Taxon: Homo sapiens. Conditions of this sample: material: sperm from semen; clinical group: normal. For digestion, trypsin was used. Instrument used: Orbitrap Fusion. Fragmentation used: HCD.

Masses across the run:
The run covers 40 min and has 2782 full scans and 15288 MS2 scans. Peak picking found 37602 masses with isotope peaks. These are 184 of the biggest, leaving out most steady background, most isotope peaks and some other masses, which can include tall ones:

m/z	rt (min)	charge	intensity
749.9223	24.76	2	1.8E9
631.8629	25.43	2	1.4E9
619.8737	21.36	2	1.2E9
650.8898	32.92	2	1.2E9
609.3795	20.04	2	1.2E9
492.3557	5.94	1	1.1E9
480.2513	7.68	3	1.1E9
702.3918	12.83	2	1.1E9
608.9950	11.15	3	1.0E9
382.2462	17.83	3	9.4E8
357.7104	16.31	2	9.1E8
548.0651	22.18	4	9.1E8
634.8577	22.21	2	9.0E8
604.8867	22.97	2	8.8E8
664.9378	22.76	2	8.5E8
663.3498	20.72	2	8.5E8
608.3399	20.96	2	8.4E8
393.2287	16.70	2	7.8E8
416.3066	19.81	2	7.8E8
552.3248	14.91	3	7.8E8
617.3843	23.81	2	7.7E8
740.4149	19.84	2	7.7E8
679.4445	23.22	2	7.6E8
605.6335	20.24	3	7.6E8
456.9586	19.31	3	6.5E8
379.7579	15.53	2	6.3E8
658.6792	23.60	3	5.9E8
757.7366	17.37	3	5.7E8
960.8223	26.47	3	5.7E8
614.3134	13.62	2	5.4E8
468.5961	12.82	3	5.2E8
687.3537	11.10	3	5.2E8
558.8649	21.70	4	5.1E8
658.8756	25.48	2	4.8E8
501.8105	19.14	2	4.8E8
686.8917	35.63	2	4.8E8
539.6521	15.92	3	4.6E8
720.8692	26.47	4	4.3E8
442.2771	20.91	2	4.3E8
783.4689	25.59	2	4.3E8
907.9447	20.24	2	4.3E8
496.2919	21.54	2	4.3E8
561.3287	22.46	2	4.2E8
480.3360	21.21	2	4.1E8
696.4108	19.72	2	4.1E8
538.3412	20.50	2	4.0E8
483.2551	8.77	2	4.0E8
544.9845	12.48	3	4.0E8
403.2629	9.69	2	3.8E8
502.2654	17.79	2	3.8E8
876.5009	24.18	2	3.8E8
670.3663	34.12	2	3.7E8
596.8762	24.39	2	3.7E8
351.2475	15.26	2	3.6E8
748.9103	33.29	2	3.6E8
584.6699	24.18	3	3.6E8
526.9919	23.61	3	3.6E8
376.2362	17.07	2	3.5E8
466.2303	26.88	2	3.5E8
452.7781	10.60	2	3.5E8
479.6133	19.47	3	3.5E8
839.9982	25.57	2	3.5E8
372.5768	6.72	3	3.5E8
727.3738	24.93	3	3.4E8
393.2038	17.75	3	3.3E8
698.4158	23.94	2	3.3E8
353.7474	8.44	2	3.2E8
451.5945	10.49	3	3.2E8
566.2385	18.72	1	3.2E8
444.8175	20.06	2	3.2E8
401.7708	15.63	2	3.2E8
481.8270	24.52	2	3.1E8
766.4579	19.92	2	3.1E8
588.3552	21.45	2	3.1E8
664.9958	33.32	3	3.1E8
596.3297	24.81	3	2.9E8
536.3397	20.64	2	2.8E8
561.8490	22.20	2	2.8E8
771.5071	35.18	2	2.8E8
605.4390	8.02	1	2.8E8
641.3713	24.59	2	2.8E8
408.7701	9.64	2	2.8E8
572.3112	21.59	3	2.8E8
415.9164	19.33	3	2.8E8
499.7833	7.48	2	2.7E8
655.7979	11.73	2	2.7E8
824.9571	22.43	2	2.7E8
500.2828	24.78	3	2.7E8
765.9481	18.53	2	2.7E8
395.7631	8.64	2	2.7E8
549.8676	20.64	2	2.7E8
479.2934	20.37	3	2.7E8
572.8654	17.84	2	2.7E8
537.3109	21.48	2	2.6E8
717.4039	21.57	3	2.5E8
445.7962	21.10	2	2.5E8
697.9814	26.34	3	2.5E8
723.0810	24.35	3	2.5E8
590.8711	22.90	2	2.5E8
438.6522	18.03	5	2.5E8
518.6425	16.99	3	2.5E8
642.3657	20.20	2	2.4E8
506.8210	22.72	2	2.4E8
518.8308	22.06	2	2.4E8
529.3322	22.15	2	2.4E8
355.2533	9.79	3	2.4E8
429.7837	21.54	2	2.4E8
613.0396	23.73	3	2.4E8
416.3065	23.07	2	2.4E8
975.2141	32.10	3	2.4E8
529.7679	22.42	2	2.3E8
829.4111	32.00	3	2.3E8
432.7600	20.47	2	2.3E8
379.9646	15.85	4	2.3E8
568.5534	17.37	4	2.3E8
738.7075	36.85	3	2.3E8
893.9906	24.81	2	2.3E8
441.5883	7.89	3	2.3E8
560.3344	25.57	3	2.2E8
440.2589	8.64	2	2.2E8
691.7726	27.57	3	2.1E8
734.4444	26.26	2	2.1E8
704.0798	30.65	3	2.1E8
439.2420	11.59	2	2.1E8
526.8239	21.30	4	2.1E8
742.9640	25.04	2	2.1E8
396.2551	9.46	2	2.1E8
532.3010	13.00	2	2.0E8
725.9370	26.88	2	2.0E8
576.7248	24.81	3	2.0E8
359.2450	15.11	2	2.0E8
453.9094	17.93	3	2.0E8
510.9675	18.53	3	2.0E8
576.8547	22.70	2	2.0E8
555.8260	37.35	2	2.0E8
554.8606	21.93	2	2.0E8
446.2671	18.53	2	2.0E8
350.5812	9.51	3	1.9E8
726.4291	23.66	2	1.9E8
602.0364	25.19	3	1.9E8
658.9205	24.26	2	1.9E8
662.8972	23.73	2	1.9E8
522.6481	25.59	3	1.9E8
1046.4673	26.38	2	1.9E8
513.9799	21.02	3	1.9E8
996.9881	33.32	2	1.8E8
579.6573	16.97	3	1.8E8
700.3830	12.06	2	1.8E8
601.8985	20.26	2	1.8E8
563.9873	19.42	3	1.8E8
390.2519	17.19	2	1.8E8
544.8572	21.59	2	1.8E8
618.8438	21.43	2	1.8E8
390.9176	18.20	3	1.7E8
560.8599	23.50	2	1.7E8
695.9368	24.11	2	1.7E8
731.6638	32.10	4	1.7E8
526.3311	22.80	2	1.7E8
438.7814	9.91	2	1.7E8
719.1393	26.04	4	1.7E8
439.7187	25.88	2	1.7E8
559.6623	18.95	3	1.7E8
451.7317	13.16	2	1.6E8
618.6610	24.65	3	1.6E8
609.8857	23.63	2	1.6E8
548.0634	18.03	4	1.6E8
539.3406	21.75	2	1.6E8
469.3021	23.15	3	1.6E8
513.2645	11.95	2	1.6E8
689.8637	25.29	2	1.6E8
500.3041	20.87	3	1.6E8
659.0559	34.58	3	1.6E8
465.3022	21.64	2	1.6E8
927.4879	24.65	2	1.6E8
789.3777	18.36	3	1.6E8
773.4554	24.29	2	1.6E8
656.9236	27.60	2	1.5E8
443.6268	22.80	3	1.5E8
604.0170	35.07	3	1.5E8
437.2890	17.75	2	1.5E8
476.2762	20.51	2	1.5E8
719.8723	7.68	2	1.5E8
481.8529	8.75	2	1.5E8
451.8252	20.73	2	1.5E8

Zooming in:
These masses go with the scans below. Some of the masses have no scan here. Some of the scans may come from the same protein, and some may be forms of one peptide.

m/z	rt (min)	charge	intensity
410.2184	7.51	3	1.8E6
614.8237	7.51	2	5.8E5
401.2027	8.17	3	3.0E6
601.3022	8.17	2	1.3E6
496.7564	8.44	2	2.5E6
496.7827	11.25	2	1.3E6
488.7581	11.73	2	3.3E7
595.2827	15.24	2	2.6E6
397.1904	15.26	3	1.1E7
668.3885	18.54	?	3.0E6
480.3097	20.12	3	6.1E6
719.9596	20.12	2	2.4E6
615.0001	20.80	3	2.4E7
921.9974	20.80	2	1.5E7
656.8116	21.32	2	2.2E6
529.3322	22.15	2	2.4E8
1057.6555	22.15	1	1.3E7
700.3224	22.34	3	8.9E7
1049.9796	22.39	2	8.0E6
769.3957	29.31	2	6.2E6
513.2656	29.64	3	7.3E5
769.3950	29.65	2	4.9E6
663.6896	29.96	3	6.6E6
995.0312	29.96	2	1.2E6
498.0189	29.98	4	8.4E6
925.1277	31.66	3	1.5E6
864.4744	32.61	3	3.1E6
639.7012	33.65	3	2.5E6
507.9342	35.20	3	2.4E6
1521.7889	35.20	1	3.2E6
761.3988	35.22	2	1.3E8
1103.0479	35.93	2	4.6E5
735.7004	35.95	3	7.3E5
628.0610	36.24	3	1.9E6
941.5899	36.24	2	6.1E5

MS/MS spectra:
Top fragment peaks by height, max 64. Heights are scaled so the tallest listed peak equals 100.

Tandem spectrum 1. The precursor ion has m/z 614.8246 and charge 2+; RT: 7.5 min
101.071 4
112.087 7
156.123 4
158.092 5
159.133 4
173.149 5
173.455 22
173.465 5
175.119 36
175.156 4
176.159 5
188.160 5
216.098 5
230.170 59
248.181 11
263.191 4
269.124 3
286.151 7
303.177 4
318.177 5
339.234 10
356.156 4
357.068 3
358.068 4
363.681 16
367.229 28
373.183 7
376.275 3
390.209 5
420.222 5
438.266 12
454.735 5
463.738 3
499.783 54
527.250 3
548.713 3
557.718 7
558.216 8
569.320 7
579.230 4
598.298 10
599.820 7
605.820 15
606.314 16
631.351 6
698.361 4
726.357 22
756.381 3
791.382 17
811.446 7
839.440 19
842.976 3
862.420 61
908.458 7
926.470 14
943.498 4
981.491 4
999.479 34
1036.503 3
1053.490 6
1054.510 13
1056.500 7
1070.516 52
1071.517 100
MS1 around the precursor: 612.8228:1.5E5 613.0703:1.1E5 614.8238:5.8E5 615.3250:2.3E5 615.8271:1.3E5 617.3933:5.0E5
Possible sequences:
1. [TMT6plex]-HAC[Carbamidomethyl]QLSQR (confidence 99%)
Identified fragments: 175.119 y1, 303.177 y2, 390.209 y3, 631.351 y5, 791.382 y6, 862.420 y7, 367.229 b1, 438.266 b2, 598.298 b3, 726.357 b4, 363.681 b4++, 839.440 b5, 420.222 b5++, 926.470 b6, 463.738 b6++, 158.092 y1-NH3, 286.151 y2-NH3, 373.183 y3-NH3, 908.458 b6-H2O, 454.735 b6-H2O++, 339.234 a1, 698.361 a4, 811.446 a5, 605.820 precursor-H2O++, 606.314 precursor-NH3++, 216.098 internal SQ, 101.071 imm(Q), 112.087 imm(R-NH3), 230.170 intact tag

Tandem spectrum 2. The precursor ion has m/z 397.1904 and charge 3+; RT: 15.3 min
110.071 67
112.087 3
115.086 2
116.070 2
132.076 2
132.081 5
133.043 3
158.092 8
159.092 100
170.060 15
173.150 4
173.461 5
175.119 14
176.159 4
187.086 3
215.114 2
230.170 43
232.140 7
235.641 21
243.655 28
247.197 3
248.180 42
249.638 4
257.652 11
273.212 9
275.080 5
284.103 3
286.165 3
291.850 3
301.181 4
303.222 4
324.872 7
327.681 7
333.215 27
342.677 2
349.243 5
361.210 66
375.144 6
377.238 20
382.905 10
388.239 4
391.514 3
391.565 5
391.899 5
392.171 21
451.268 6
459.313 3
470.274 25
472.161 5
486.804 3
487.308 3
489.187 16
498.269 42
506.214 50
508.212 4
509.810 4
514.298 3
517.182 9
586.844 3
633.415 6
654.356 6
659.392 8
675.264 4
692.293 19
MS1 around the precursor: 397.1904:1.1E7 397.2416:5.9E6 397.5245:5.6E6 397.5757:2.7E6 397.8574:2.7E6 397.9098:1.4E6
Possible sequences:
1. [TMT6plex]-MHWNC[Carbamidomethyl]GR (confidence 99%)
Identified fragments: 175.119 y1, 232.140 y2, 392.171 y3, 506.214 y4, 692.293 y5, 361.210 b1, 498.269 b2, 249.638 b2++, 342.677 b3++, 158.092 y1-NH3, 215.114 y2-NH3, 375.144 y3-NH3, 489.187 y4-NH3, 675.264 y5-NH3, 333.215 a1, 470.274 a2, 391.514 precursor-NH3+++, 275.080 internal NC[Carbamidomethyl], 110.071 imm(H), 112.087 imm(R-NH3), 133.043 imm(C(cam)), 159.092 imm(W), 230.170 intact tag

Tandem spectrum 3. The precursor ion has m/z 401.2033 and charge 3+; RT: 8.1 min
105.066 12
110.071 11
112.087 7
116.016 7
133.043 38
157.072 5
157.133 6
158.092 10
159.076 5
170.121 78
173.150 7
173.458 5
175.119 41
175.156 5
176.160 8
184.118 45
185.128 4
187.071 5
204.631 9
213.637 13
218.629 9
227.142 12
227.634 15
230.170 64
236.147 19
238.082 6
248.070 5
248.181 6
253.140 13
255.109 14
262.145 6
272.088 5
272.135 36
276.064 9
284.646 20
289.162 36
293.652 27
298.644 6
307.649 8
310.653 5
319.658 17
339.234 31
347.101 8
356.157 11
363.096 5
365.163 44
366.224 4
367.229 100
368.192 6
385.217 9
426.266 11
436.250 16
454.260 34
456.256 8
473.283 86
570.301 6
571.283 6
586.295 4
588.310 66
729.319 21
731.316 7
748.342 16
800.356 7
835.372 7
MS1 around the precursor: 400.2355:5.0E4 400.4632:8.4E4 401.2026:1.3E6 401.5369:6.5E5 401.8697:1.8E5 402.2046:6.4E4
Possible sequences:
1. [TMT6plex]-HSC[Carbamidomethyl]DALNR (confidence 99%)
Identified fragments: 175.119 y1, 289.162 y2, 473.283 y4, 588.310 y5, 748.342 y6, 835.372 y7, 367.229 b1, 184.118 b1++, 454.260 b2, 227.634 b2++, 307.649 b3++, 729.319 b4, 365.163 b4++, 800.356 b5, 158.092 y1-NH3, 272.135 y2-NH3, 385.217 y3-NH3, 456.256 y4-NH3, 570.301 y5-H2O, 571.283 y5-NH3, 731.316 y6-NH3, 436.250 b2-H2O, 218.629 b2-H2O++, 298.644 b3-H2O++, 356.157 b4-H2O++, 339.234 a1, 426.266 a2, 586.295 a3, 157.133 internal AL-CO, 159.076 internal DA-CO, 185.128 internal AL, 187.071 internal DA, 248.070 internal SC[Carbamidomethyl], 276.064 internal C[Carbamidomethyl]D, 347.101 internal C[Carbamidomethyl]DA, 363.096 internal SC[Carbamidomethyl]D, 110.071 imm(H), 112.087 imm(R-NH3), 133.043 imm(C(cam)), 230.170 intact tag

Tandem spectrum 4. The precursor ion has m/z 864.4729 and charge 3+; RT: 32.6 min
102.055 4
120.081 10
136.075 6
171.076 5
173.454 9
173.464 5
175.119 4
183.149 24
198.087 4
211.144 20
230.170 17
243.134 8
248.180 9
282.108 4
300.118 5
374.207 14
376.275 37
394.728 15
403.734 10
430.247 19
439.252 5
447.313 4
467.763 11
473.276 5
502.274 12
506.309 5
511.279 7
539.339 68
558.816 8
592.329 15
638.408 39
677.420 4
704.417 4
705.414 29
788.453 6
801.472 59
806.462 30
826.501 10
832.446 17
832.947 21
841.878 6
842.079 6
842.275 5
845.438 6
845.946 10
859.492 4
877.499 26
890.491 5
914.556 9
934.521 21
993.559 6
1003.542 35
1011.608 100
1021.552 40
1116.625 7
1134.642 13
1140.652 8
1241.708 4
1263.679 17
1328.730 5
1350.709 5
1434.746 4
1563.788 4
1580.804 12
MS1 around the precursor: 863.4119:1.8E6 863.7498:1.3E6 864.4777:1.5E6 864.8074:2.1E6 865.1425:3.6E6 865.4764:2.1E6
Possible sequences:
1. [TMT6plex]-TFNLTAGSLESTEPIYVYK[TMT6plex] (confidence 99%)
Identified fragments: 376.275 y1, 539.339 y2, 638.408 y3, 801.472 y4, 914.556 y5, 1011.608 y6, 506.309 y6++, 1140.652 y7, 1241.708 y8, 1328.730 y9, 592.329 b3, 705.414 b4, 806.462 b5, 877.499 b6, 934.521 b7, 1021.552 b8, 1134.642 b9, 1263.679 b10, 1350.709 b11, 1580.804 b13, 788.453 b5-H2O, 859.492 b6-H2O, 1003.542 b8-H2O, 1116.625 b9-H2O, 1563.788 b13-NH3, 677.420 a4, 993.559 a8, 183.149 internal PI-CO, 211.144 internal PI, 243.134 internal LE, 374.207 internal PIY, 473.276 internal PIYV, 102.055 imm(E), 120.081 imm(F), 136.075 imm(Y), 230.170 intact tag

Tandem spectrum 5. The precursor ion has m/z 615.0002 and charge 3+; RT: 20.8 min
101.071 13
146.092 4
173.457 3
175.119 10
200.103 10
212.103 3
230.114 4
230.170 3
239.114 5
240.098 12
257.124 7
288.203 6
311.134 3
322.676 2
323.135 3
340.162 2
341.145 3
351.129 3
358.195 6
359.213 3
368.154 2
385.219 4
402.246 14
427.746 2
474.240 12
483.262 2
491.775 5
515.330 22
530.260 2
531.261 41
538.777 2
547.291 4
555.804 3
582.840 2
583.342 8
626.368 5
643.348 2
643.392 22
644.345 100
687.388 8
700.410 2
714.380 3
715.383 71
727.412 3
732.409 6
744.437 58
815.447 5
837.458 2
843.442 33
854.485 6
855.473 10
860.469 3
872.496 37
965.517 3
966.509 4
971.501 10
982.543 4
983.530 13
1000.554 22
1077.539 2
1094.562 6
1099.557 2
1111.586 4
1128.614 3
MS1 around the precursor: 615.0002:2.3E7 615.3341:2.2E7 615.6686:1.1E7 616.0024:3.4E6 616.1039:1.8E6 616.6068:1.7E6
Possible sequences:
1. [TMT6plex]-EDGLAQQQTQLNLR (confidence 99%)
Identified fragments: 175.119 y1, 288.203 y2, 402.246 y3, 515.330 y4, 643.392 y5, 744.437 y6, 872.496 y7, 1000.554 y8, 1128.614 y9, 359.213 b1, 474.240 b2, 531.261 b3, 644.345 b4, 715.383 b5, 843.442 b6, 971.501 b7, 1099.557 b8, 385.219 y3-NH3, 626.368 y5-NH3, 727.412 y6-NH3, 854.485 y7-H2O, 855.473 y7-NH3, 427.746 y7-H2O++, 982.543 y8-H2O, 983.530 y8-NH3, 491.775 y8-H2O++, 1111.586 y9-NH3, 555.804 y9-H2O++, 687.388 a5, 815.447 a6, 200.103 internal AQ, 212.103 internal QT-H2O, 230.114 internal QT, 257.124 internal QQ, 101.071 imm(Q), 230.170 intact tag

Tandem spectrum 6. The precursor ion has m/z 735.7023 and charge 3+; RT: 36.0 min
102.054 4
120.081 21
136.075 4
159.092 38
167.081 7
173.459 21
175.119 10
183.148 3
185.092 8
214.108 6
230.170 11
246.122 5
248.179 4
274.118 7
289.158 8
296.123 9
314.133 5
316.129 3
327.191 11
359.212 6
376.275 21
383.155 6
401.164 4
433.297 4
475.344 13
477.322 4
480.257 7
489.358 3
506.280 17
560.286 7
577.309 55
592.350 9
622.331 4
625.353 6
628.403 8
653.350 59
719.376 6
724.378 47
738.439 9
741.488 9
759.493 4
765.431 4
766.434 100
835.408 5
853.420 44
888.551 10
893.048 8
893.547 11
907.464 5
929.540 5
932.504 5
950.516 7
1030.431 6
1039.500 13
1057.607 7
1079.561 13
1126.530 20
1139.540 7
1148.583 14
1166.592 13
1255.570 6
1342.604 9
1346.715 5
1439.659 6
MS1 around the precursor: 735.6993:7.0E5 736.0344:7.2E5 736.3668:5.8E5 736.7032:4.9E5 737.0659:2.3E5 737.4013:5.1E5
Possible sequences:
1. [TMT6plex]-EFFLPSESWEFPGFTR (confidence 99%)
Identified fragments: 175.119 y1, 480.257 y4, 577.309 y5, 289.158 y5++, 724.378 y6, 853.420 y7, 1039.500 y8, 1126.530 y9, 1255.570 y10, 1342.604 y11, 1439.659 y12, 359.212 b1, 506.280 b2, 653.350 b3, 766.434 b4, 950.516 b6, 1079.561 b7, 1166.592 b8, 560.286 y5-NH3, 835.408 y7-H2O, 932.504 b6-H2O, 1148.583 b8-H2O, 625.353 a3, 738.439 a4, 167.081 internal PS-H2O, 185.092 internal PS, 246.122 internal SW-CO, 274.118 internal SW, 296.123 internal PSE-H2O, 314.133 internal PSE, 316.129 internal WE, 401.164 internal PSES, 102.054 imm(E), 120.081 imm(F), 159.092 imm(W), 230.170 intact tag

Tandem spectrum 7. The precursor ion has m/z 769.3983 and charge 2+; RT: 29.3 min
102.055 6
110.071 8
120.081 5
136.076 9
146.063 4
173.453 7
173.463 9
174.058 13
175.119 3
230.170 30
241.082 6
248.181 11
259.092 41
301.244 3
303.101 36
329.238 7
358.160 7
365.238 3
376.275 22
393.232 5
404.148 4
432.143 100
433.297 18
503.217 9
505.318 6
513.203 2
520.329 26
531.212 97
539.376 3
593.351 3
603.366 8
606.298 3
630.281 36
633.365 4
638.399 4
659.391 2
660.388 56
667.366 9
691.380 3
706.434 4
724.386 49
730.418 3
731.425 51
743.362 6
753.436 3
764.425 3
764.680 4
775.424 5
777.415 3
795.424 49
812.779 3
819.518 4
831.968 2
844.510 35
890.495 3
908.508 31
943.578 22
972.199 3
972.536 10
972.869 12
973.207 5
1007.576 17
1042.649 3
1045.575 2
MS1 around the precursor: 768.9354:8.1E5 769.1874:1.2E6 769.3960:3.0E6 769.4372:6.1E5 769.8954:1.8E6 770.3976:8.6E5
Possible sequences:
1. [Acetyl]-MEEVVIAGM[Oxidation]SGK[TMT6plex] (confidence 99%)
Identified fragments: 376.275 y1, 433.297 y2, 520.329 y3, 667.366 y4, 724.386 y5, 795.424 y6, 908.508 y7, 1007.576 y8, 174.058 b1, 303.101 b2, 432.143 b3, 531.212 b4, 630.281 b5, 743.362 b6, 603.366 y4-CH4SO, 660.388 y5-CH4SO, 731.425 y6-CH4SO, 777.415 y6-H2O, 844.510 y7-CH4SO, 890.495 y7-H2O, 943.578 y8-CH4SO, 1042.649 y9-CH4SO, 513.203 b4-H2O, 146.063 a1, 404.148 a3, 503.217 a4, 241.082 internal EE-H2O, 259.092 internal EE, 358.160 internal EEV, 102.055 imm(E), 230.170 intact tag

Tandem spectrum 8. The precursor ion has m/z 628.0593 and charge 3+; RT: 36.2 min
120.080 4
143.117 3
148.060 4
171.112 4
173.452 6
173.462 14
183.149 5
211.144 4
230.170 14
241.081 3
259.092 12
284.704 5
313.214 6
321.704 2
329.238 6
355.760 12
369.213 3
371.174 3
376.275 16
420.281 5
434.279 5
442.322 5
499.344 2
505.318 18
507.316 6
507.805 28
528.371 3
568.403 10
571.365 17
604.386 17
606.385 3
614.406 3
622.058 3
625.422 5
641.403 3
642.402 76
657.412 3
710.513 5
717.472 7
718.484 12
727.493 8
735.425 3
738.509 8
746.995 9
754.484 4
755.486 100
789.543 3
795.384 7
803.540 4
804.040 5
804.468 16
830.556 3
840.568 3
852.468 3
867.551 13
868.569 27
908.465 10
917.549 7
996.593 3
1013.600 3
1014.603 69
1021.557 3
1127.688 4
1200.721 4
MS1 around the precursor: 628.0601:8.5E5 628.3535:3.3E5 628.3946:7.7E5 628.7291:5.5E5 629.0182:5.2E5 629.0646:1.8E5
Possible sequences:
1. [TMT6plex]-VLEALLPLK[TMT6plex]GLEE (confidence 99%)
Identified fragments: 148.060 y1, 804.468 y5, 917.549 y6, 1014.603 y7, 507.805 y7++, 1127.688 y8, 329.238 b1, 442.322 b2, 571.365 b3, 642.402 b4, 755.486 b5, 868.569 b6, 718.484 b9++, 746.995 b10++, 803.540 b11++, 259.092 y2-H2O, 996.593 y7-H2O, 614.406 a4, 727.493 a5, 622.058 precursor-H2O+++, 143.117 internal GL-CO, 171.112 internal GL, 183.149 internal LP-CO, 211.144 internal LP, 528.371 internal LK[TMT6plex]G, 568.403 internal PLK[TMT6plex], 625.422 internal PLK[TMT6plex]G, 657.412 internal K[TMT6plex]GLE, 738.509 internal PLK[TMT6plex]GL, 867.551 internal PLK[TMT6plex]GLE, 230.170 intact tag, 804.040 b11++ 13C

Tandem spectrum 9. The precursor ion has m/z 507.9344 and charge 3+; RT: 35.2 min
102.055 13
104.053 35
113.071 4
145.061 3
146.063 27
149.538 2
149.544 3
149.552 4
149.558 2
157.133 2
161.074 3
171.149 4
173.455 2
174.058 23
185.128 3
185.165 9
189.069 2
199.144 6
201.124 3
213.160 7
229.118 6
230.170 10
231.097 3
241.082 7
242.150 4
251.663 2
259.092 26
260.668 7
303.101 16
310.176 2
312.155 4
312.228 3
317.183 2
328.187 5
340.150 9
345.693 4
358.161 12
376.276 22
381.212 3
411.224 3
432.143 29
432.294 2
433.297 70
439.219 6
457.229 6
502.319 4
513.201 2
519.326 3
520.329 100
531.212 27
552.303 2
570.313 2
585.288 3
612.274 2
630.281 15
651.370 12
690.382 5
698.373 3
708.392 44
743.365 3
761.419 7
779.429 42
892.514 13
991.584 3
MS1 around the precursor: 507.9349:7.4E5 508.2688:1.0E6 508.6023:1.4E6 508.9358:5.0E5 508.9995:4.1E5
Against scan 7, this peptide measures about 16.00 Da lighter. Shared peaks include scan 7's b2, b3, b4, b5, b6, y1, y2 and y3. Moved by the same mass: that scan's y4 to 651.370, y5 to 708.392, y6 to 779.429, y7 to 892.514, y8 to 991.584.
Possible sequences:
1. [Acetyl]-MEEVVIAGMSGK[TMT6plex] (confidence 99%)
Identified fragments: 376.276 y1, 433.297 y2, 520.329 y3, 260.668 y3++, 651.370 y4, 708.392 y5, 779.429 y6, 892.514 y7, 991.584 y8, 174.058 b1, 303.101 b2, 432.143 b3, 531.212 b4, 630.281 b5, 743.365 b6, 502.319 y3-H2O, 251.663 y3-H2O++, 317.183 y4-H2O++, 690.382 y5-H2O, 345.693 y5-H2O++, 761.419 y6-H2O, 381.212 y6-H2O++, 513.201 b4-H2O, 612.274 b5-H2O, 146.063 a1, 145.061 internal SG, 157.133 internal IA-CO, 161.074 internal GM-CO, 171.149 internal VV-CO, 185.128 internal IA, 185.165 internal VI-CO, 189.069 internal GM, 199.144 internal VV, 201.124 internal EV-CO, 213.160 internal VI, 229.118 internal EV, 231.097 internal EE-CO, 241.082 internal EE-H2O, 242.150 internal IAG, 259.092 internal EE, 310.176 internal EVV-H2O, 312.228 internal VVI, 328.187 internal EVV, 340.150 internal EEV-H2O, 358.161 internal EEV, 457.229 internal EEVV, 102.055 imm(E), 104.053 imm(M), 230.170 intact tag

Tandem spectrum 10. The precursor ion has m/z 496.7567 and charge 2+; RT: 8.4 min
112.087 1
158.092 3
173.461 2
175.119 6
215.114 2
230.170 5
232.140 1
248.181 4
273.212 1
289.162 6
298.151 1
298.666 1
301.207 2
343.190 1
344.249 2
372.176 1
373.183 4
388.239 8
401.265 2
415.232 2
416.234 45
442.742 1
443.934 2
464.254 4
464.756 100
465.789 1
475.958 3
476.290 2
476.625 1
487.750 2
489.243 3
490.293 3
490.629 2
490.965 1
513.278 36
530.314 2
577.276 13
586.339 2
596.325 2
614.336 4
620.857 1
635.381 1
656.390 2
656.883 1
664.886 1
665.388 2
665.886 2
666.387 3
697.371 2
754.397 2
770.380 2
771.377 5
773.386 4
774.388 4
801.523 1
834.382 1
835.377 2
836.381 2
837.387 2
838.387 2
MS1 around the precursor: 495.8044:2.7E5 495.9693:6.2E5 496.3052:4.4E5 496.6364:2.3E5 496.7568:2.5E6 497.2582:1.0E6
Possible sequences:
1. [TMT6plex]-ADPTM[Oxidation]GR (confidence 99%)
Identified fragments: 175.119 y1, 232.140 y2, 577.276 y5, 301.207 b1, 416.234 b2, 614.336 b4, 158.092 y1-NH3, 215.114 y2-NH3, 513.278 y5-CH4SO, 596.325 b4-H2O, 697.371 b5-CH4SO, 754.397 b6-CH4SO, 273.212 a1, 388.239 a2, 586.339 a4, 464.756 precursor-CH4SO++, 487.750 precursor-H2O++, 112.087 imm(R-NH3), 230.170 intact tag

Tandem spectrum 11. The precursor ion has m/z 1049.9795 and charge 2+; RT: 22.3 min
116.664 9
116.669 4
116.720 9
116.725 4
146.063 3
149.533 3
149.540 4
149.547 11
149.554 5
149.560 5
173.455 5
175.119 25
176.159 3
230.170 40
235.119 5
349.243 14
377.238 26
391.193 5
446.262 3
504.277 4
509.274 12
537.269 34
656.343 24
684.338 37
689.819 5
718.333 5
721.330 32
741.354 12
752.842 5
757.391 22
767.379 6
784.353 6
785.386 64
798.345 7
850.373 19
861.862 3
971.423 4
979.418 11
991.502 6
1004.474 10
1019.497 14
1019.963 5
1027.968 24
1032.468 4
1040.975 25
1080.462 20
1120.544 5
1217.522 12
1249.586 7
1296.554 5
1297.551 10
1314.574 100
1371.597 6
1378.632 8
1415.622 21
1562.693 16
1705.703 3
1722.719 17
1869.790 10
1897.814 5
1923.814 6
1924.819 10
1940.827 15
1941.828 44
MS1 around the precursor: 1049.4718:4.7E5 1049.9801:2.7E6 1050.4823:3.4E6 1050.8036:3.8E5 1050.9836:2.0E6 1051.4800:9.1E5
Possible sequences:
1. [TMT6plex]-FC[Carbamidomethyl]FTPHTEEGC[Carbamidomethyl]LSER (confidence 99%)
Identified fragments: 175.119 y1, 391.193 y3, 504.277 y4, 721.330 y6, 850.373 y7, 979.418 y8, 1080.462 y9, 1217.522 y10, 1314.574 y11, 1415.622 y12, 1562.693 y13, 1722.719 y14, 861.862 y14++, 377.238 b1, 537.269 b2, 684.338 b3, 785.386 b4, 1019.497 b6, 1120.544 b7, 1249.586 b8, 1378.632 b9, 689.819 b9++, 718.333 b10++, 798.345 b11++, 1296.554 y11-H2O, 1297.551 y11-NH3, 1705.703 y14-NH3, 767.379 b4-H2O, 349.243 a1, 509.274 a2, 656.343 a3, 757.391 a4, 991.502 a6, 1040.975 precursor-H2O++, 235.119 internal PH, 230.170 intact tag

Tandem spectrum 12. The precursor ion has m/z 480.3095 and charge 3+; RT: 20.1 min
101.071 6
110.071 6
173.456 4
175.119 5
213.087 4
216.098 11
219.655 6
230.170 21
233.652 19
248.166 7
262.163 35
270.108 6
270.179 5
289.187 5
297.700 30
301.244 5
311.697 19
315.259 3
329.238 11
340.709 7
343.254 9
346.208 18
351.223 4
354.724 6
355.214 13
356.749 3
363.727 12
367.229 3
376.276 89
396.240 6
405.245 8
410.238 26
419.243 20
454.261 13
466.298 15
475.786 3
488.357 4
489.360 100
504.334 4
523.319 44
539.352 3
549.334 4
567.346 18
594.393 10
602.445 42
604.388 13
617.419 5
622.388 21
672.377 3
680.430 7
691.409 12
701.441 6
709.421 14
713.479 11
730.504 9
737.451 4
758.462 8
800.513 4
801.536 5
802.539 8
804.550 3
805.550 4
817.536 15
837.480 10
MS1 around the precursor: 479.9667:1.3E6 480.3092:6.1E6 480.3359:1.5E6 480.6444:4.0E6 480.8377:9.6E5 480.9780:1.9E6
Possible sequences:
1. [TMT6plex]-VHGVSQLIK[TMT6plex] (confidence 99%)
Identified fragments: 376.276 y1, 489.360 y2, 602.445 y3, 730.504 y4, 817.536 y5, 329.238 b1, 466.298 b2, 233.652 b2++, 523.319 b3, 262.163 b3++, 622.388 b4, 311.697 b4++, 709.421 b5, 355.214 b5++, 837.480 b6, 419.243 b6++, 475.786 b7++, 713.479 y4-NH3, 800.513 y5-NH3, 691.409 b5-H2O, 346.208 b5-H2O++, 410.238 b6-H2O++, 301.244 a1, 594.393 a4, 216.098 internal SQ, 101.071 imm(Q), 110.071 imm(H), 230.170 intact tag

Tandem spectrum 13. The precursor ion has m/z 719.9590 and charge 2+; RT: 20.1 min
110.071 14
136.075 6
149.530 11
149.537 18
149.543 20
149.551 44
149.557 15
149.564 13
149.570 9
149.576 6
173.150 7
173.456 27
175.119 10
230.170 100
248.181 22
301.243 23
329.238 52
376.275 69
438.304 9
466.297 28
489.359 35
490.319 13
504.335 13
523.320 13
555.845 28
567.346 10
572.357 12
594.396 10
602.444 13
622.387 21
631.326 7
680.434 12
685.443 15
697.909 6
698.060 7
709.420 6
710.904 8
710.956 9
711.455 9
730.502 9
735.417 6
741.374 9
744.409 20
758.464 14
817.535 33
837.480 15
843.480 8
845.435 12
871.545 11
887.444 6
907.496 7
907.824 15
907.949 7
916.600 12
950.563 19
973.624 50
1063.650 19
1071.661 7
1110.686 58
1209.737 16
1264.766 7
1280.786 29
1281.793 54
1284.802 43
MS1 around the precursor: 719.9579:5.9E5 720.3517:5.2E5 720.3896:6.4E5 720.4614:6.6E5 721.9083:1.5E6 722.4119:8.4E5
Same neutral mass as scan 12, at another charge and at about the same time. Recurring here: scan 12's b4, b5, b6, y1, y2, y3, y4 and y5.
Possible sequences:
1. [TMT6plex]-VHGVSQLIK[TMT6plex] (confidence 99%)
Identified fragments: 376.275 y1, 489.359 y2, 602.444 y3, 730.502 y4, 817.535 y5, 916.600 y6, 973.624 y7, 1110.686 y8, 555.845 y8++, 329.238 b1, 466.297 b2, 523.320 b3, 622.387 b4, 709.420 b5, 837.480 b6, 950.563 b7, 1063.650 b8, 301.243 a1, 438.304 a2, 594.396 a4, 710.956 precursor-H2O++, 110.071 imm(H), 230.170 intact tag, 711.455 precursor-H2O++ 13C

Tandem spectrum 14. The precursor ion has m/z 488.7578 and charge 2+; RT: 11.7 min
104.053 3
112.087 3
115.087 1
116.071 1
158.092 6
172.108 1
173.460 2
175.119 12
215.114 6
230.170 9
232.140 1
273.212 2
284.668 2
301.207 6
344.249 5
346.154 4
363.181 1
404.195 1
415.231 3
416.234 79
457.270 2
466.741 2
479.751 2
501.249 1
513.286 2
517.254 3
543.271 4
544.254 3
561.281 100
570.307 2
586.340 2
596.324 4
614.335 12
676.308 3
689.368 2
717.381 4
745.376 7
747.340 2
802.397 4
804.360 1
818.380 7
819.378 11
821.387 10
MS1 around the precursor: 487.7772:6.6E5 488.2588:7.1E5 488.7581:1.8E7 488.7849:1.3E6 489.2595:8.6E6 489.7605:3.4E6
Against scan 10, the neutral mass is about 16.00 Da lighter. Recurring here: scan 10's b1, b2, b4, y1 and y2. Moved by the same mass: scan 10's y5 to 561.281.
Possible sequences:
1. [TMT6plex]-ADPTMGR (confidence 99%)
Identified fragments: 175.119 y1, 232.140 y2, 363.181 y3, 561.281 y5, 676.308 y6, 301.207 b1, 416.234 b2, 513.286 b3, 614.335 b4, 745.376 b5, 802.397 b6, 158.092 y1-NH3, 215.114 y2-NH3, 346.154 y3-NH3, 543.271 y5-H2O, 544.254 y5-NH3, 596.324 b4-H2O, 273.212 a1, 586.340 a4, 717.381 a5, 479.751 precursor-H2O++, 104.053 imm(M), 112.087 imm(R-NH3), 230.170 intact tag

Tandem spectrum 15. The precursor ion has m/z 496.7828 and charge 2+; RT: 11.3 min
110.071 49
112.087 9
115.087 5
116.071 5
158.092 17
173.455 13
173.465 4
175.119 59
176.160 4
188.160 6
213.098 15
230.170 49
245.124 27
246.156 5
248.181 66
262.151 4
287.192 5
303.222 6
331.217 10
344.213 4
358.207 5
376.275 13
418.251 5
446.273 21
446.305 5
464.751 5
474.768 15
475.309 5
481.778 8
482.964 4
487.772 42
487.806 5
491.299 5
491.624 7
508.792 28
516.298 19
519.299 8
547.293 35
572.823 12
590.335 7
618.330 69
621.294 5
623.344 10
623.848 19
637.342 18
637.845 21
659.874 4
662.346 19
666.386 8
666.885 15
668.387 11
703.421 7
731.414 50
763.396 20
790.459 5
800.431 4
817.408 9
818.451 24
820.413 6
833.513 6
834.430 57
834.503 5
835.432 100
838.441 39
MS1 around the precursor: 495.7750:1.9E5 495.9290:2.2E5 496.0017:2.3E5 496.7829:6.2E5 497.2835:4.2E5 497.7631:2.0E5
Possible sequences:
1. [TMT6plex]-TSEALSR (confidence 98%)
Identified fragments: 175.119 y1, 262.151 y2, 446.273 y4, 662.346 y6, 331.217 b1, 418.251 b2, 547.293 b3, 618.330 b4, 731.414 b5, 818.451 b6, 158.092 y1-NH3, 245.124 y2-NH3, 358.207 y3-NH3, 800.431 b6-H2O, 303.222 a1, 519.299 a3, 590.335 a4, 703.421 a5, 487.772 precursor-H2O++, 112.087 imm(R-NH3), 230.170 intact tag

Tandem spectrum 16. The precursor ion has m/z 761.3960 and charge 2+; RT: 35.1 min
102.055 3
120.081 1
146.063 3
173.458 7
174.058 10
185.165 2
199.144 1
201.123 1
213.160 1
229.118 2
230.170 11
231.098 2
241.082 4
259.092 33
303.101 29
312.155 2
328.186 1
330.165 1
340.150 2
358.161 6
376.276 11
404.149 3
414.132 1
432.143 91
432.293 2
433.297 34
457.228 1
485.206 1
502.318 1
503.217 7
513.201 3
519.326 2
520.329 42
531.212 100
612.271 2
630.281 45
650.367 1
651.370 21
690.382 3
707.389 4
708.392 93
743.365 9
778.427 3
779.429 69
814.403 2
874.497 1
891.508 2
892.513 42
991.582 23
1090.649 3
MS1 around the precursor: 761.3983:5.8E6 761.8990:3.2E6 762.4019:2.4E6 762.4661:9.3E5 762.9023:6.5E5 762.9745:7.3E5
The same neutral mass as scan 9, at another charge and at about the same time. The peaks in common include that scan's y1, y2, y3, y4, y5, y6, y7 and y8.
Possible sequences:
1. [Acetyl]-MEEVVIAGMSGK[TMT6plex] (confidence 99%)
Identified fragments: 376.276 y1, 433.297 y2, 520.329 y3, 651.370 y4, 708.392 y5, 779.429 y6, 892.513 y7, 991.582 y8, 1090.649 y9, 174.058 b1, 303.101 b2, 432.143 b3, 531.212 b4, 630.281 b5, 743.365 b6, 814.403 b7, 502.318 y3-H2O, 690.382 y5-H2O, 874.497 y7-H2O, 414.132 b3-H2O, 513.201 b4-H2O, 612.271 b5-H2O, 146.063 a1, 404.149 a3, 503.217 a4, 185.165 internal VI-CO, 199.144 internal VV, 201.123 internal EV-CO, 213.160 internal VI, 229.118 internal EV, 231.098 internal EE-CO, 241.082 internal EE-H2O, 259.092 internal EE, 328.186 internal EVV, 340.150 internal EEV-H2O, 358.161 internal EEV, 457.228 internal EEVV, 102.055 imm(E), 230.170 intact tag

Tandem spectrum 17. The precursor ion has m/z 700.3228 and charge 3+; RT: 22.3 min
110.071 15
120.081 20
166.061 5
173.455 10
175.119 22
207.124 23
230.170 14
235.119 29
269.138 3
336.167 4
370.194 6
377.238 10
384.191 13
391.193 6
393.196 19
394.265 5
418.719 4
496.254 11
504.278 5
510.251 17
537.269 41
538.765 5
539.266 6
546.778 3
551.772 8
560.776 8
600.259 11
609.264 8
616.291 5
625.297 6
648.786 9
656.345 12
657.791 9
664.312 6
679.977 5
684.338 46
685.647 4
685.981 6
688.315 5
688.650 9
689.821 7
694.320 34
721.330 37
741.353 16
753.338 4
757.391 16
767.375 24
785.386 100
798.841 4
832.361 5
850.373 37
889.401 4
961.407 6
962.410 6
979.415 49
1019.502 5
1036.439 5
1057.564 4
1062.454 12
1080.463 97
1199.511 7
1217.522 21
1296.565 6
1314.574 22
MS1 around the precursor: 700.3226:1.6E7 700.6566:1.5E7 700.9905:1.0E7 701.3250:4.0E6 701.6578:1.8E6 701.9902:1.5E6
Same neutral mass as scan 11, in a different charge state and at about the same time. Shared peaks include scan 11's y3, y4, y6, y7, y8, y9, y10 and y11.
Possible sequences:
1. [TMT6plex]-FC[Carbamidomethyl]FTPHTEEGC[Carbamidomethyl]LSER (confidence 99%)
Identified fragments: 175.119 y1, 391.193 y3, 504.278 y4, 664.312 y5, 721.330 y6, 850.373 y7, 979.415 y8, 1080.463 y9, 1217.522 y10, 609.264 y10++, 1314.574 y11, 657.791 y11++, 377.238 b1, 537.269 b2, 684.338 b3, 785.386 b4, 1019.502 b6, 510.251 b6++, 560.776 b7++, 625.297 b8++, 689.821 b9++, 832.361 y7-H2O, 961.407 y8-H2O, 1062.454 y9-H2O, 1199.511 y10-H2O, 600.259 y10-H2O++, 1296.565 y11-H2O, 648.786 y11-H2O++, 767.375 b4-H2O, 551.772 b7-H2O++, 616.291 b8-H2O++, 889.401 b13-H2O++, 656.345 a3, 757.391 a4, 694.320 precursor-H2O+++, 207.124 internal PH-CO, 235.119 internal PH, 336.167 internal TPH, 110.071 imm(H), 120.081 imm(F), 230.170 intact tag, 962.410 y8-H2O 13C

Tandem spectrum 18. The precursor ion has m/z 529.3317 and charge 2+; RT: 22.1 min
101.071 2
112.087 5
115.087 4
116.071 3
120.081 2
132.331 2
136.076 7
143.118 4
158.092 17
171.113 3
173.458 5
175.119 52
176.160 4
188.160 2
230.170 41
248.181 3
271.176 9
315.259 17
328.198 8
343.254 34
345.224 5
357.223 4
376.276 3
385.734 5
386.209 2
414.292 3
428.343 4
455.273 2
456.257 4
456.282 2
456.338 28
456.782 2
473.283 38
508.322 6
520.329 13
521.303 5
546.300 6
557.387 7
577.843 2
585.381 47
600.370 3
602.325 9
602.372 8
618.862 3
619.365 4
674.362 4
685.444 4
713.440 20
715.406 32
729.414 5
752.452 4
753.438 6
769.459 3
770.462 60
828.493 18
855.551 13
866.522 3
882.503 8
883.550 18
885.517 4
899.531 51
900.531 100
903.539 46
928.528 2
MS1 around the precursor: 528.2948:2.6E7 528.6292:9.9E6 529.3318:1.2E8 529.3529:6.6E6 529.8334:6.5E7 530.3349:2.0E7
Possible sequences:
1. [TMT6plex]-LLEQGLR (confidence 98%)
Identified fragments: 175.119 y1, 345.224 y3, 473.283 y4, 602.325 y5, 715.406 y6, 343.254 b1, 456.338 b2, 585.381 b3, 713.440 b4, 770.462 b5, 883.550 b6, 158.092 y1-NH3, 271.176 y2-NH3, 328.198 y3-NH3, 455.273 y4-H2O, 456.257 y4-NH3, 752.452 b5-H2O, 753.438 b5-NH3, 866.522 b6-NH3, 315.259 a1, 428.343 a2, 557.387 a3, 685.444 a4, 855.551 a6, 520.329 precursor-H2O++, 143.118 internal GL-CO, 171.113 internal GL, 101.071 imm(Q), 112.087 imm(R-NH3), 230.170 intact tag

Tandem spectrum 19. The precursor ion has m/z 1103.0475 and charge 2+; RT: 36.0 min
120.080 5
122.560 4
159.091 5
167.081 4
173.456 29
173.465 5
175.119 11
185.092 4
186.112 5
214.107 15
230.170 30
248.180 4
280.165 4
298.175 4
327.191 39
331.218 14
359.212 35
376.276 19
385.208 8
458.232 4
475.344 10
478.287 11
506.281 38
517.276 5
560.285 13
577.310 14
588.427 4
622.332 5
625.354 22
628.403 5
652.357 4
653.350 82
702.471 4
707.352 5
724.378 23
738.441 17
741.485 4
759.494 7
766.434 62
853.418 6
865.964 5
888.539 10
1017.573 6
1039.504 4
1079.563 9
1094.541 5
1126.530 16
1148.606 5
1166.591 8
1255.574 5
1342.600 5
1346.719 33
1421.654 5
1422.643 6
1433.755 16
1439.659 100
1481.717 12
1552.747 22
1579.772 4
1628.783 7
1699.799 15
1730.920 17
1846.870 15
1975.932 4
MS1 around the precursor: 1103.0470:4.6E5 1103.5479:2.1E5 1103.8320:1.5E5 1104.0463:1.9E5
The same neutral mass as scan 6, at another charge and at about the same time. Recurring here: that scan's y5, y6, y7, y8, y9, y10, y11 and y12.
Possible sequences:
1. [TMT6plex]-EFFLPSESWEFPGFTR (confidence 99%)
Identified fragments: 175.119 y1, 577.310 y5, 724.378 y6, 853.418 y7, 1039.504 y8, 1126.530 y9, 1255.574 y10, 1342.600 y11, 1439.659 y12, 1552.747 y13, 1699.799 y14, 1846.870 y15, 359.212 b1, 506.281 b2, 653.350 b3, 766.434 b4, 1079.563 b7, 1166.591 b8, 1481.717 b10, 1628.783 b11, 560.285 y5-NH3, 707.352 y6-NH3, 1421.654 y12-H2O, 1422.643 y12-NH3, 331.218 a1, 478.287 a2, 625.354 a3, 738.441 a4, 1094.541 precursor-NH3++, 167.081 internal PS-H2O, 185.092 internal PS, 280.165 internal LPS-H2O, 298.175 internal LPS, 120.080 imm(F), 159.091 imm(W), 230.170 intact tag

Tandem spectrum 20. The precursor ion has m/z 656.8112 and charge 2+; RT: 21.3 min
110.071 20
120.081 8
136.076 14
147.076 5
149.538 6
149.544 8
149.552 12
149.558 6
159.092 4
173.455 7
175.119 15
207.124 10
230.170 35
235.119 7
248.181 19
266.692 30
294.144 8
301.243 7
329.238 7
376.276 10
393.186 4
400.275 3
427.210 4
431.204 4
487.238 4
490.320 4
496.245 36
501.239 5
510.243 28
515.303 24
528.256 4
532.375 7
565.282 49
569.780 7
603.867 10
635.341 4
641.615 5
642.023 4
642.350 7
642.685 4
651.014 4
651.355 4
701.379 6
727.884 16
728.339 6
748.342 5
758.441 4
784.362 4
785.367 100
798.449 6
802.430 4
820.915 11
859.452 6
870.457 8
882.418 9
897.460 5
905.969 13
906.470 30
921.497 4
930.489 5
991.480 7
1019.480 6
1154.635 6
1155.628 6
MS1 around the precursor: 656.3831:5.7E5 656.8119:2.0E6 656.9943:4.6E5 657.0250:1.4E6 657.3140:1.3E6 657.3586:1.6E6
Possible sequences:
1. [TMT6plex]-GYDYGPHFQ (confidence 99%)
Identified fragments: 147.076 y1, 294.144 y2, 431.204 y3, 528.256 y4, 748.342 y6, 565.282 b3, 728.339 b4, 785.367 b5, 882.418 b6, 1019.480 b7, 510.243 b7++, 501.239 b7-H2O++, 991.480 a7, 110.071 imm(H), 120.081 imm(F), 136.076 imm(Y), 230.170 intact tag

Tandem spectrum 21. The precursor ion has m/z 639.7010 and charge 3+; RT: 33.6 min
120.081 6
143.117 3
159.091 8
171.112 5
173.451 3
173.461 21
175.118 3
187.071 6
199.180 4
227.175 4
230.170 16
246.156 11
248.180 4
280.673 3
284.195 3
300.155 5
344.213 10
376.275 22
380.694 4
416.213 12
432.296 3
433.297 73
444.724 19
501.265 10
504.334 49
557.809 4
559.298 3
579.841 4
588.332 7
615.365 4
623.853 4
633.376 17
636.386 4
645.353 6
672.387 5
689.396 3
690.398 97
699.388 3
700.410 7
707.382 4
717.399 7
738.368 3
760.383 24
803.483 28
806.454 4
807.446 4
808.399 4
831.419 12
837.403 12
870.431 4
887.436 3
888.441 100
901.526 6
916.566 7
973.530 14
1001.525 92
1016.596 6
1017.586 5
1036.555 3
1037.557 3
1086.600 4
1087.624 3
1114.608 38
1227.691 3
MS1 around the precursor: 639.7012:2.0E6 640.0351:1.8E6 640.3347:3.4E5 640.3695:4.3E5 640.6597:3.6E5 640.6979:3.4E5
Possible sequences:
1. [TMT6plex]-NPFGN[Deamidated]AGLLLGEAGK[TMT6plex] (confidence 99%)
Identified fragments: 376.275 y1, 433.297 y2, 504.334 y3, 633.376 y4, 690.398 y5, 803.483 y6, 916.566 y7, 344.213 b1, 588.332 b3, 645.353 b4, 760.383 b5, 831.419 b6, 888.441 b7, 1001.525 b8, 1114.608 b9, 1227.691 b10, 615.365 y4-H2O, 672.387 y5-H2O, 870.431 b7-H2O, 973.530 a8, 143.117 internal GL-CO, 171.112 internal GL, 187.071 internal N[Deamidated]A, 199.180 internal LL-CO, 227.175 internal LL, 284.195 internal GLL, 300.155 internal LGE, 120.081 imm(F), 230.170 intact tag

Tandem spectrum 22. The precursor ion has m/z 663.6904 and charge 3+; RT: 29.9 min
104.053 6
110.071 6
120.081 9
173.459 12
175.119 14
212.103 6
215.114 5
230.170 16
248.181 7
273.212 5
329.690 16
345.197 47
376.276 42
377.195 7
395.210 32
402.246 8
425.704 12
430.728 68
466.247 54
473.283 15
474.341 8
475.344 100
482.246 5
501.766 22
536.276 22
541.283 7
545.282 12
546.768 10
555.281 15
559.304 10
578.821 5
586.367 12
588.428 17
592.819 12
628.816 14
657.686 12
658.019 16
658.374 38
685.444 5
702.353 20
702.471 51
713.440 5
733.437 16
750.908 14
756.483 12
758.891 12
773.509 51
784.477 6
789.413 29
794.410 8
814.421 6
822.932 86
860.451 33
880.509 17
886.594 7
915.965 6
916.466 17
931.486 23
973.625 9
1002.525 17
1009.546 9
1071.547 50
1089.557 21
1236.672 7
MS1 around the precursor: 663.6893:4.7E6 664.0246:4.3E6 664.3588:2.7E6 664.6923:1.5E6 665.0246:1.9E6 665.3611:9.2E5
Possible sequences:
1. [TMT6plex]-DHRDNLEFFLAGIGR (confidence 99%)
Identified fragments: 175.119 y1, 402.246 y4, 473.283 y5, 586.367 y6, 733.437 y7, 880.509 y8, 1009.546 y9, 1236.672 y11, 345.197 b1, 377.195 b4++, 555.281 b7++, 628.816 b8++, 702.353 b9++, 758.891 b10++, 794.410 b11++, 215.114 y2-NH3, 425.704 b5-NH3++, 546.768 b7-NH3++, 657.686 precursor-H2O+++, 658.019 precursor-NH3+++, 110.071 imm(H), 120.081 imm(F), 230.170 intact tag

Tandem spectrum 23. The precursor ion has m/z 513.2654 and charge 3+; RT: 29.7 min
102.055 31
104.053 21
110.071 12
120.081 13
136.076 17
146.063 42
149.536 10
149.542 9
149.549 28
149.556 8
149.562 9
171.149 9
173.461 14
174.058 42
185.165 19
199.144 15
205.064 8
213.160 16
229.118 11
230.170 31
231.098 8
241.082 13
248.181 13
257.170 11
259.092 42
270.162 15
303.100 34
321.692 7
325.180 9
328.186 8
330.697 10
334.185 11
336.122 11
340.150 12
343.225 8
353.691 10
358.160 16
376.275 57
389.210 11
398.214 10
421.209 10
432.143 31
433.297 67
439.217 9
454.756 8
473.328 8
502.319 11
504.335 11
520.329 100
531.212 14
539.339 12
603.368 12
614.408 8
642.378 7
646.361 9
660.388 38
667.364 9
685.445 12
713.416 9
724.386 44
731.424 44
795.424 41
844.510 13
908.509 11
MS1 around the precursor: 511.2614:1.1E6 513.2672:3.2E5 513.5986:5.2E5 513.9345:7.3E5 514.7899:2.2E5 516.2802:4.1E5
The same neutral mass as scan 7, in a different charge state and at about the same time. Shared peaks include scan 7's b4, y1, y2, y3, y4, y5, y6 and y7.
Possible sequences:
1. [Acetyl]-MEEVVIAGM[Oxidation]SGK[TMT6plex] (confidence 99%)
Identified fragments: 376.275 y1, 433.297 y2, 520.329 y3, 667.364 y4, 334.185 y4++, 724.386 y5, 795.424 y6, 398.214 y6++, 908.509 y7, 454.756 y7++, 174.058 b1, 303.100 b2, 432.143 b3, 531.212 b4, 502.319 y3-H2O, 603.368 y4-CH4SO, 325.180 y4-H2O++, 660.388 y5-CH4SO, 353.691 y5-H2O++, 731.424 y6-CH4SO, 389.210 y6-H2O++, 844.510 y7-CH4SO, 146.063 a1, 171.149 internal VV-CO, 185.165 internal VI-CO, 199.144 internal VV, 205.064 internal GM[Oxidation], 213.160 internal VI, 229.118 internal EV, 231.098 internal EE-CO, 241.082 internal EE-H2O, 259.092 internal EE, 328.186 internal EVV, 340.150 internal EEV-H2O, 358.160 internal EEV, 102.055 imm(E), 104.053 imm(M), 230.170 intact tag

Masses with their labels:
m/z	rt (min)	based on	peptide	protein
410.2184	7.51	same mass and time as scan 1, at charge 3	[TMT6plex]-HAC[Carbamidomethyl]QLSQR	PDXDC1
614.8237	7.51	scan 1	[TMT6plex]-HAC[Carbamidomethyl]QLSQR	PDXDC1
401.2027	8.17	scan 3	[TMT6plex]-HSC[Carbamidomethyl]DALNR	PDXDC1
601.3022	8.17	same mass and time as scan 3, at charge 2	[TMT6plex]-HSC[Carbamidomethyl]DALNR	PDXDC1
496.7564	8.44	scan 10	[TMT6plex]-ADPTM[Oxidation]GR	FSCN3
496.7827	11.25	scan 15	[TMT6plex]-TSEALSR	FASN
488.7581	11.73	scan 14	[TMT6plex]-ADPTMGR	FSCN3
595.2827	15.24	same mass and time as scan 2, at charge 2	[TMT6plex]-MHWNC[Carbamidomethyl]GR	FSCN3
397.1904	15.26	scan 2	[TMT6plex]-MHWNC[Carbamidomethyl]GR	FSCN3
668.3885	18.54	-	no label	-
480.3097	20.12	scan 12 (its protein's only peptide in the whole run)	[TMT6plex]-VHGVSQLIK[TMT6plex]	LCMT1 (rests on one peptide)
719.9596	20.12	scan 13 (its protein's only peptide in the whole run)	[TMT6plex]-VHGVSQLIK[TMT6plex]	LCMT1 (rests on one peptide)
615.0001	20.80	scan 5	[TMT6plex]-EDGLAQQQTQLNLR	FASN
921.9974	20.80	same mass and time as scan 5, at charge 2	[TMT6plex]-EDGLAQQQTQLNLR	FASN
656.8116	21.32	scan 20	[TMT6plex]-GYDYGPHFQ	FASN
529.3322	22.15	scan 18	[TMT6plex]-LLEQGLR	FASN (or a close relative)
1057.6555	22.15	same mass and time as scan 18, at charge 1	[TMT6plex]-LLEQGLR	FASN (or a close relative)
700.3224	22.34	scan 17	[TMT6plex]-FC[Carbamidomethyl]FTPHTEEGC[Carbamidomethyl]LSER	FASN
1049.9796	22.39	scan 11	[TMT6plex]-FC[Carbamidomethyl]FTPHTEEGC[Carbamidomethyl]LSER	FASN
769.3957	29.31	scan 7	[Acetyl]-MEEVVIAGM[Oxidation]SGK[TMT6plex]	FASN
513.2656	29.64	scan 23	[Acetyl]-MEEVVIAGM[Oxidation]SGK[TMT6plex]	FASN
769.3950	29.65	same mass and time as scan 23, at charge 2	[Acetyl]-MEEVVIAGM[Oxidation]SGK[TMT6plex]	FASN
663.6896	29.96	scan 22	[TMT6plex]-DHRDNLEFFLAGIGR	FASN
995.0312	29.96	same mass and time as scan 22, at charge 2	[TMT6plex]-DHRDNLEFFLAGIGR	FASN
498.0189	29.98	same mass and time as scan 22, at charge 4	[TMT6plex]-DHRDNLEFFLAGIGR	FASN
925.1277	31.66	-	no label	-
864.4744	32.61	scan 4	[TMT6plex]-TFNLTAGSLESTEPIYVYK[TMT6plex]	PDXDC1
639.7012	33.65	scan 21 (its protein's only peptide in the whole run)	[TMT6plex]-NPFGN[Deamidated]AGLLLGEAGK[TMT6plex]	ACADVL (rests on one peptide)
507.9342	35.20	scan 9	[Acetyl]-MEEVVIAGMSGK[TMT6plex]	FASN
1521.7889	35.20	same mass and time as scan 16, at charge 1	[Acetyl]-MEEVVIAGMSGK[TMT6plex]	FASN
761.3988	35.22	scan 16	[Acetyl]-MEEVVIAGMSGK[TMT6plex]	FASN
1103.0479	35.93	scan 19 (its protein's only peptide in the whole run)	[TMT6plex]-EFFLPSESWEFPGFTR	TEX52 (rests on one peptide)
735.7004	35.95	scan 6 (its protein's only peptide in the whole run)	[TMT6plex]-EFFLPSESWEFPGFTR	TEX52 (rests on one peptide)
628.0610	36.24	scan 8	[TMT6plex]-VLEALLPLK[TMT6plex]GLEE	FASN
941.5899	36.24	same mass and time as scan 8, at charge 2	[TMT6plex]-VLEALLPLK[TMT6plex]GLEE	FASN

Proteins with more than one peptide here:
- Scans 1, 3 and 4: 3 peptides of Pyridoxal-dependent decarboxylase domain-containing protein 1 (PDXDC1, Q6P996). These scans cover residues 359-366, 423-430 and 662-680 of its 788 residues.
- Scans 2, 10 and 14: 2 peptides of Fascin-3 (FSCN3, Q9NQT6). These scans cover residues 159-165 and 341-347 of its 498 residues.
- Scans 5, 7, 8, 9, 11, 15, 16, 17, 18, 20, 22 and 23: 8 peptides of Fatty acid synthase (FASN, P49327). These scans cover residues 1-12, 116-122, 437-443, 788-802, 998-1006, 1117-1131, 2207-2220 and 2383-2395 of its 2511 residues. 1 of the peptides could also come from a close relative.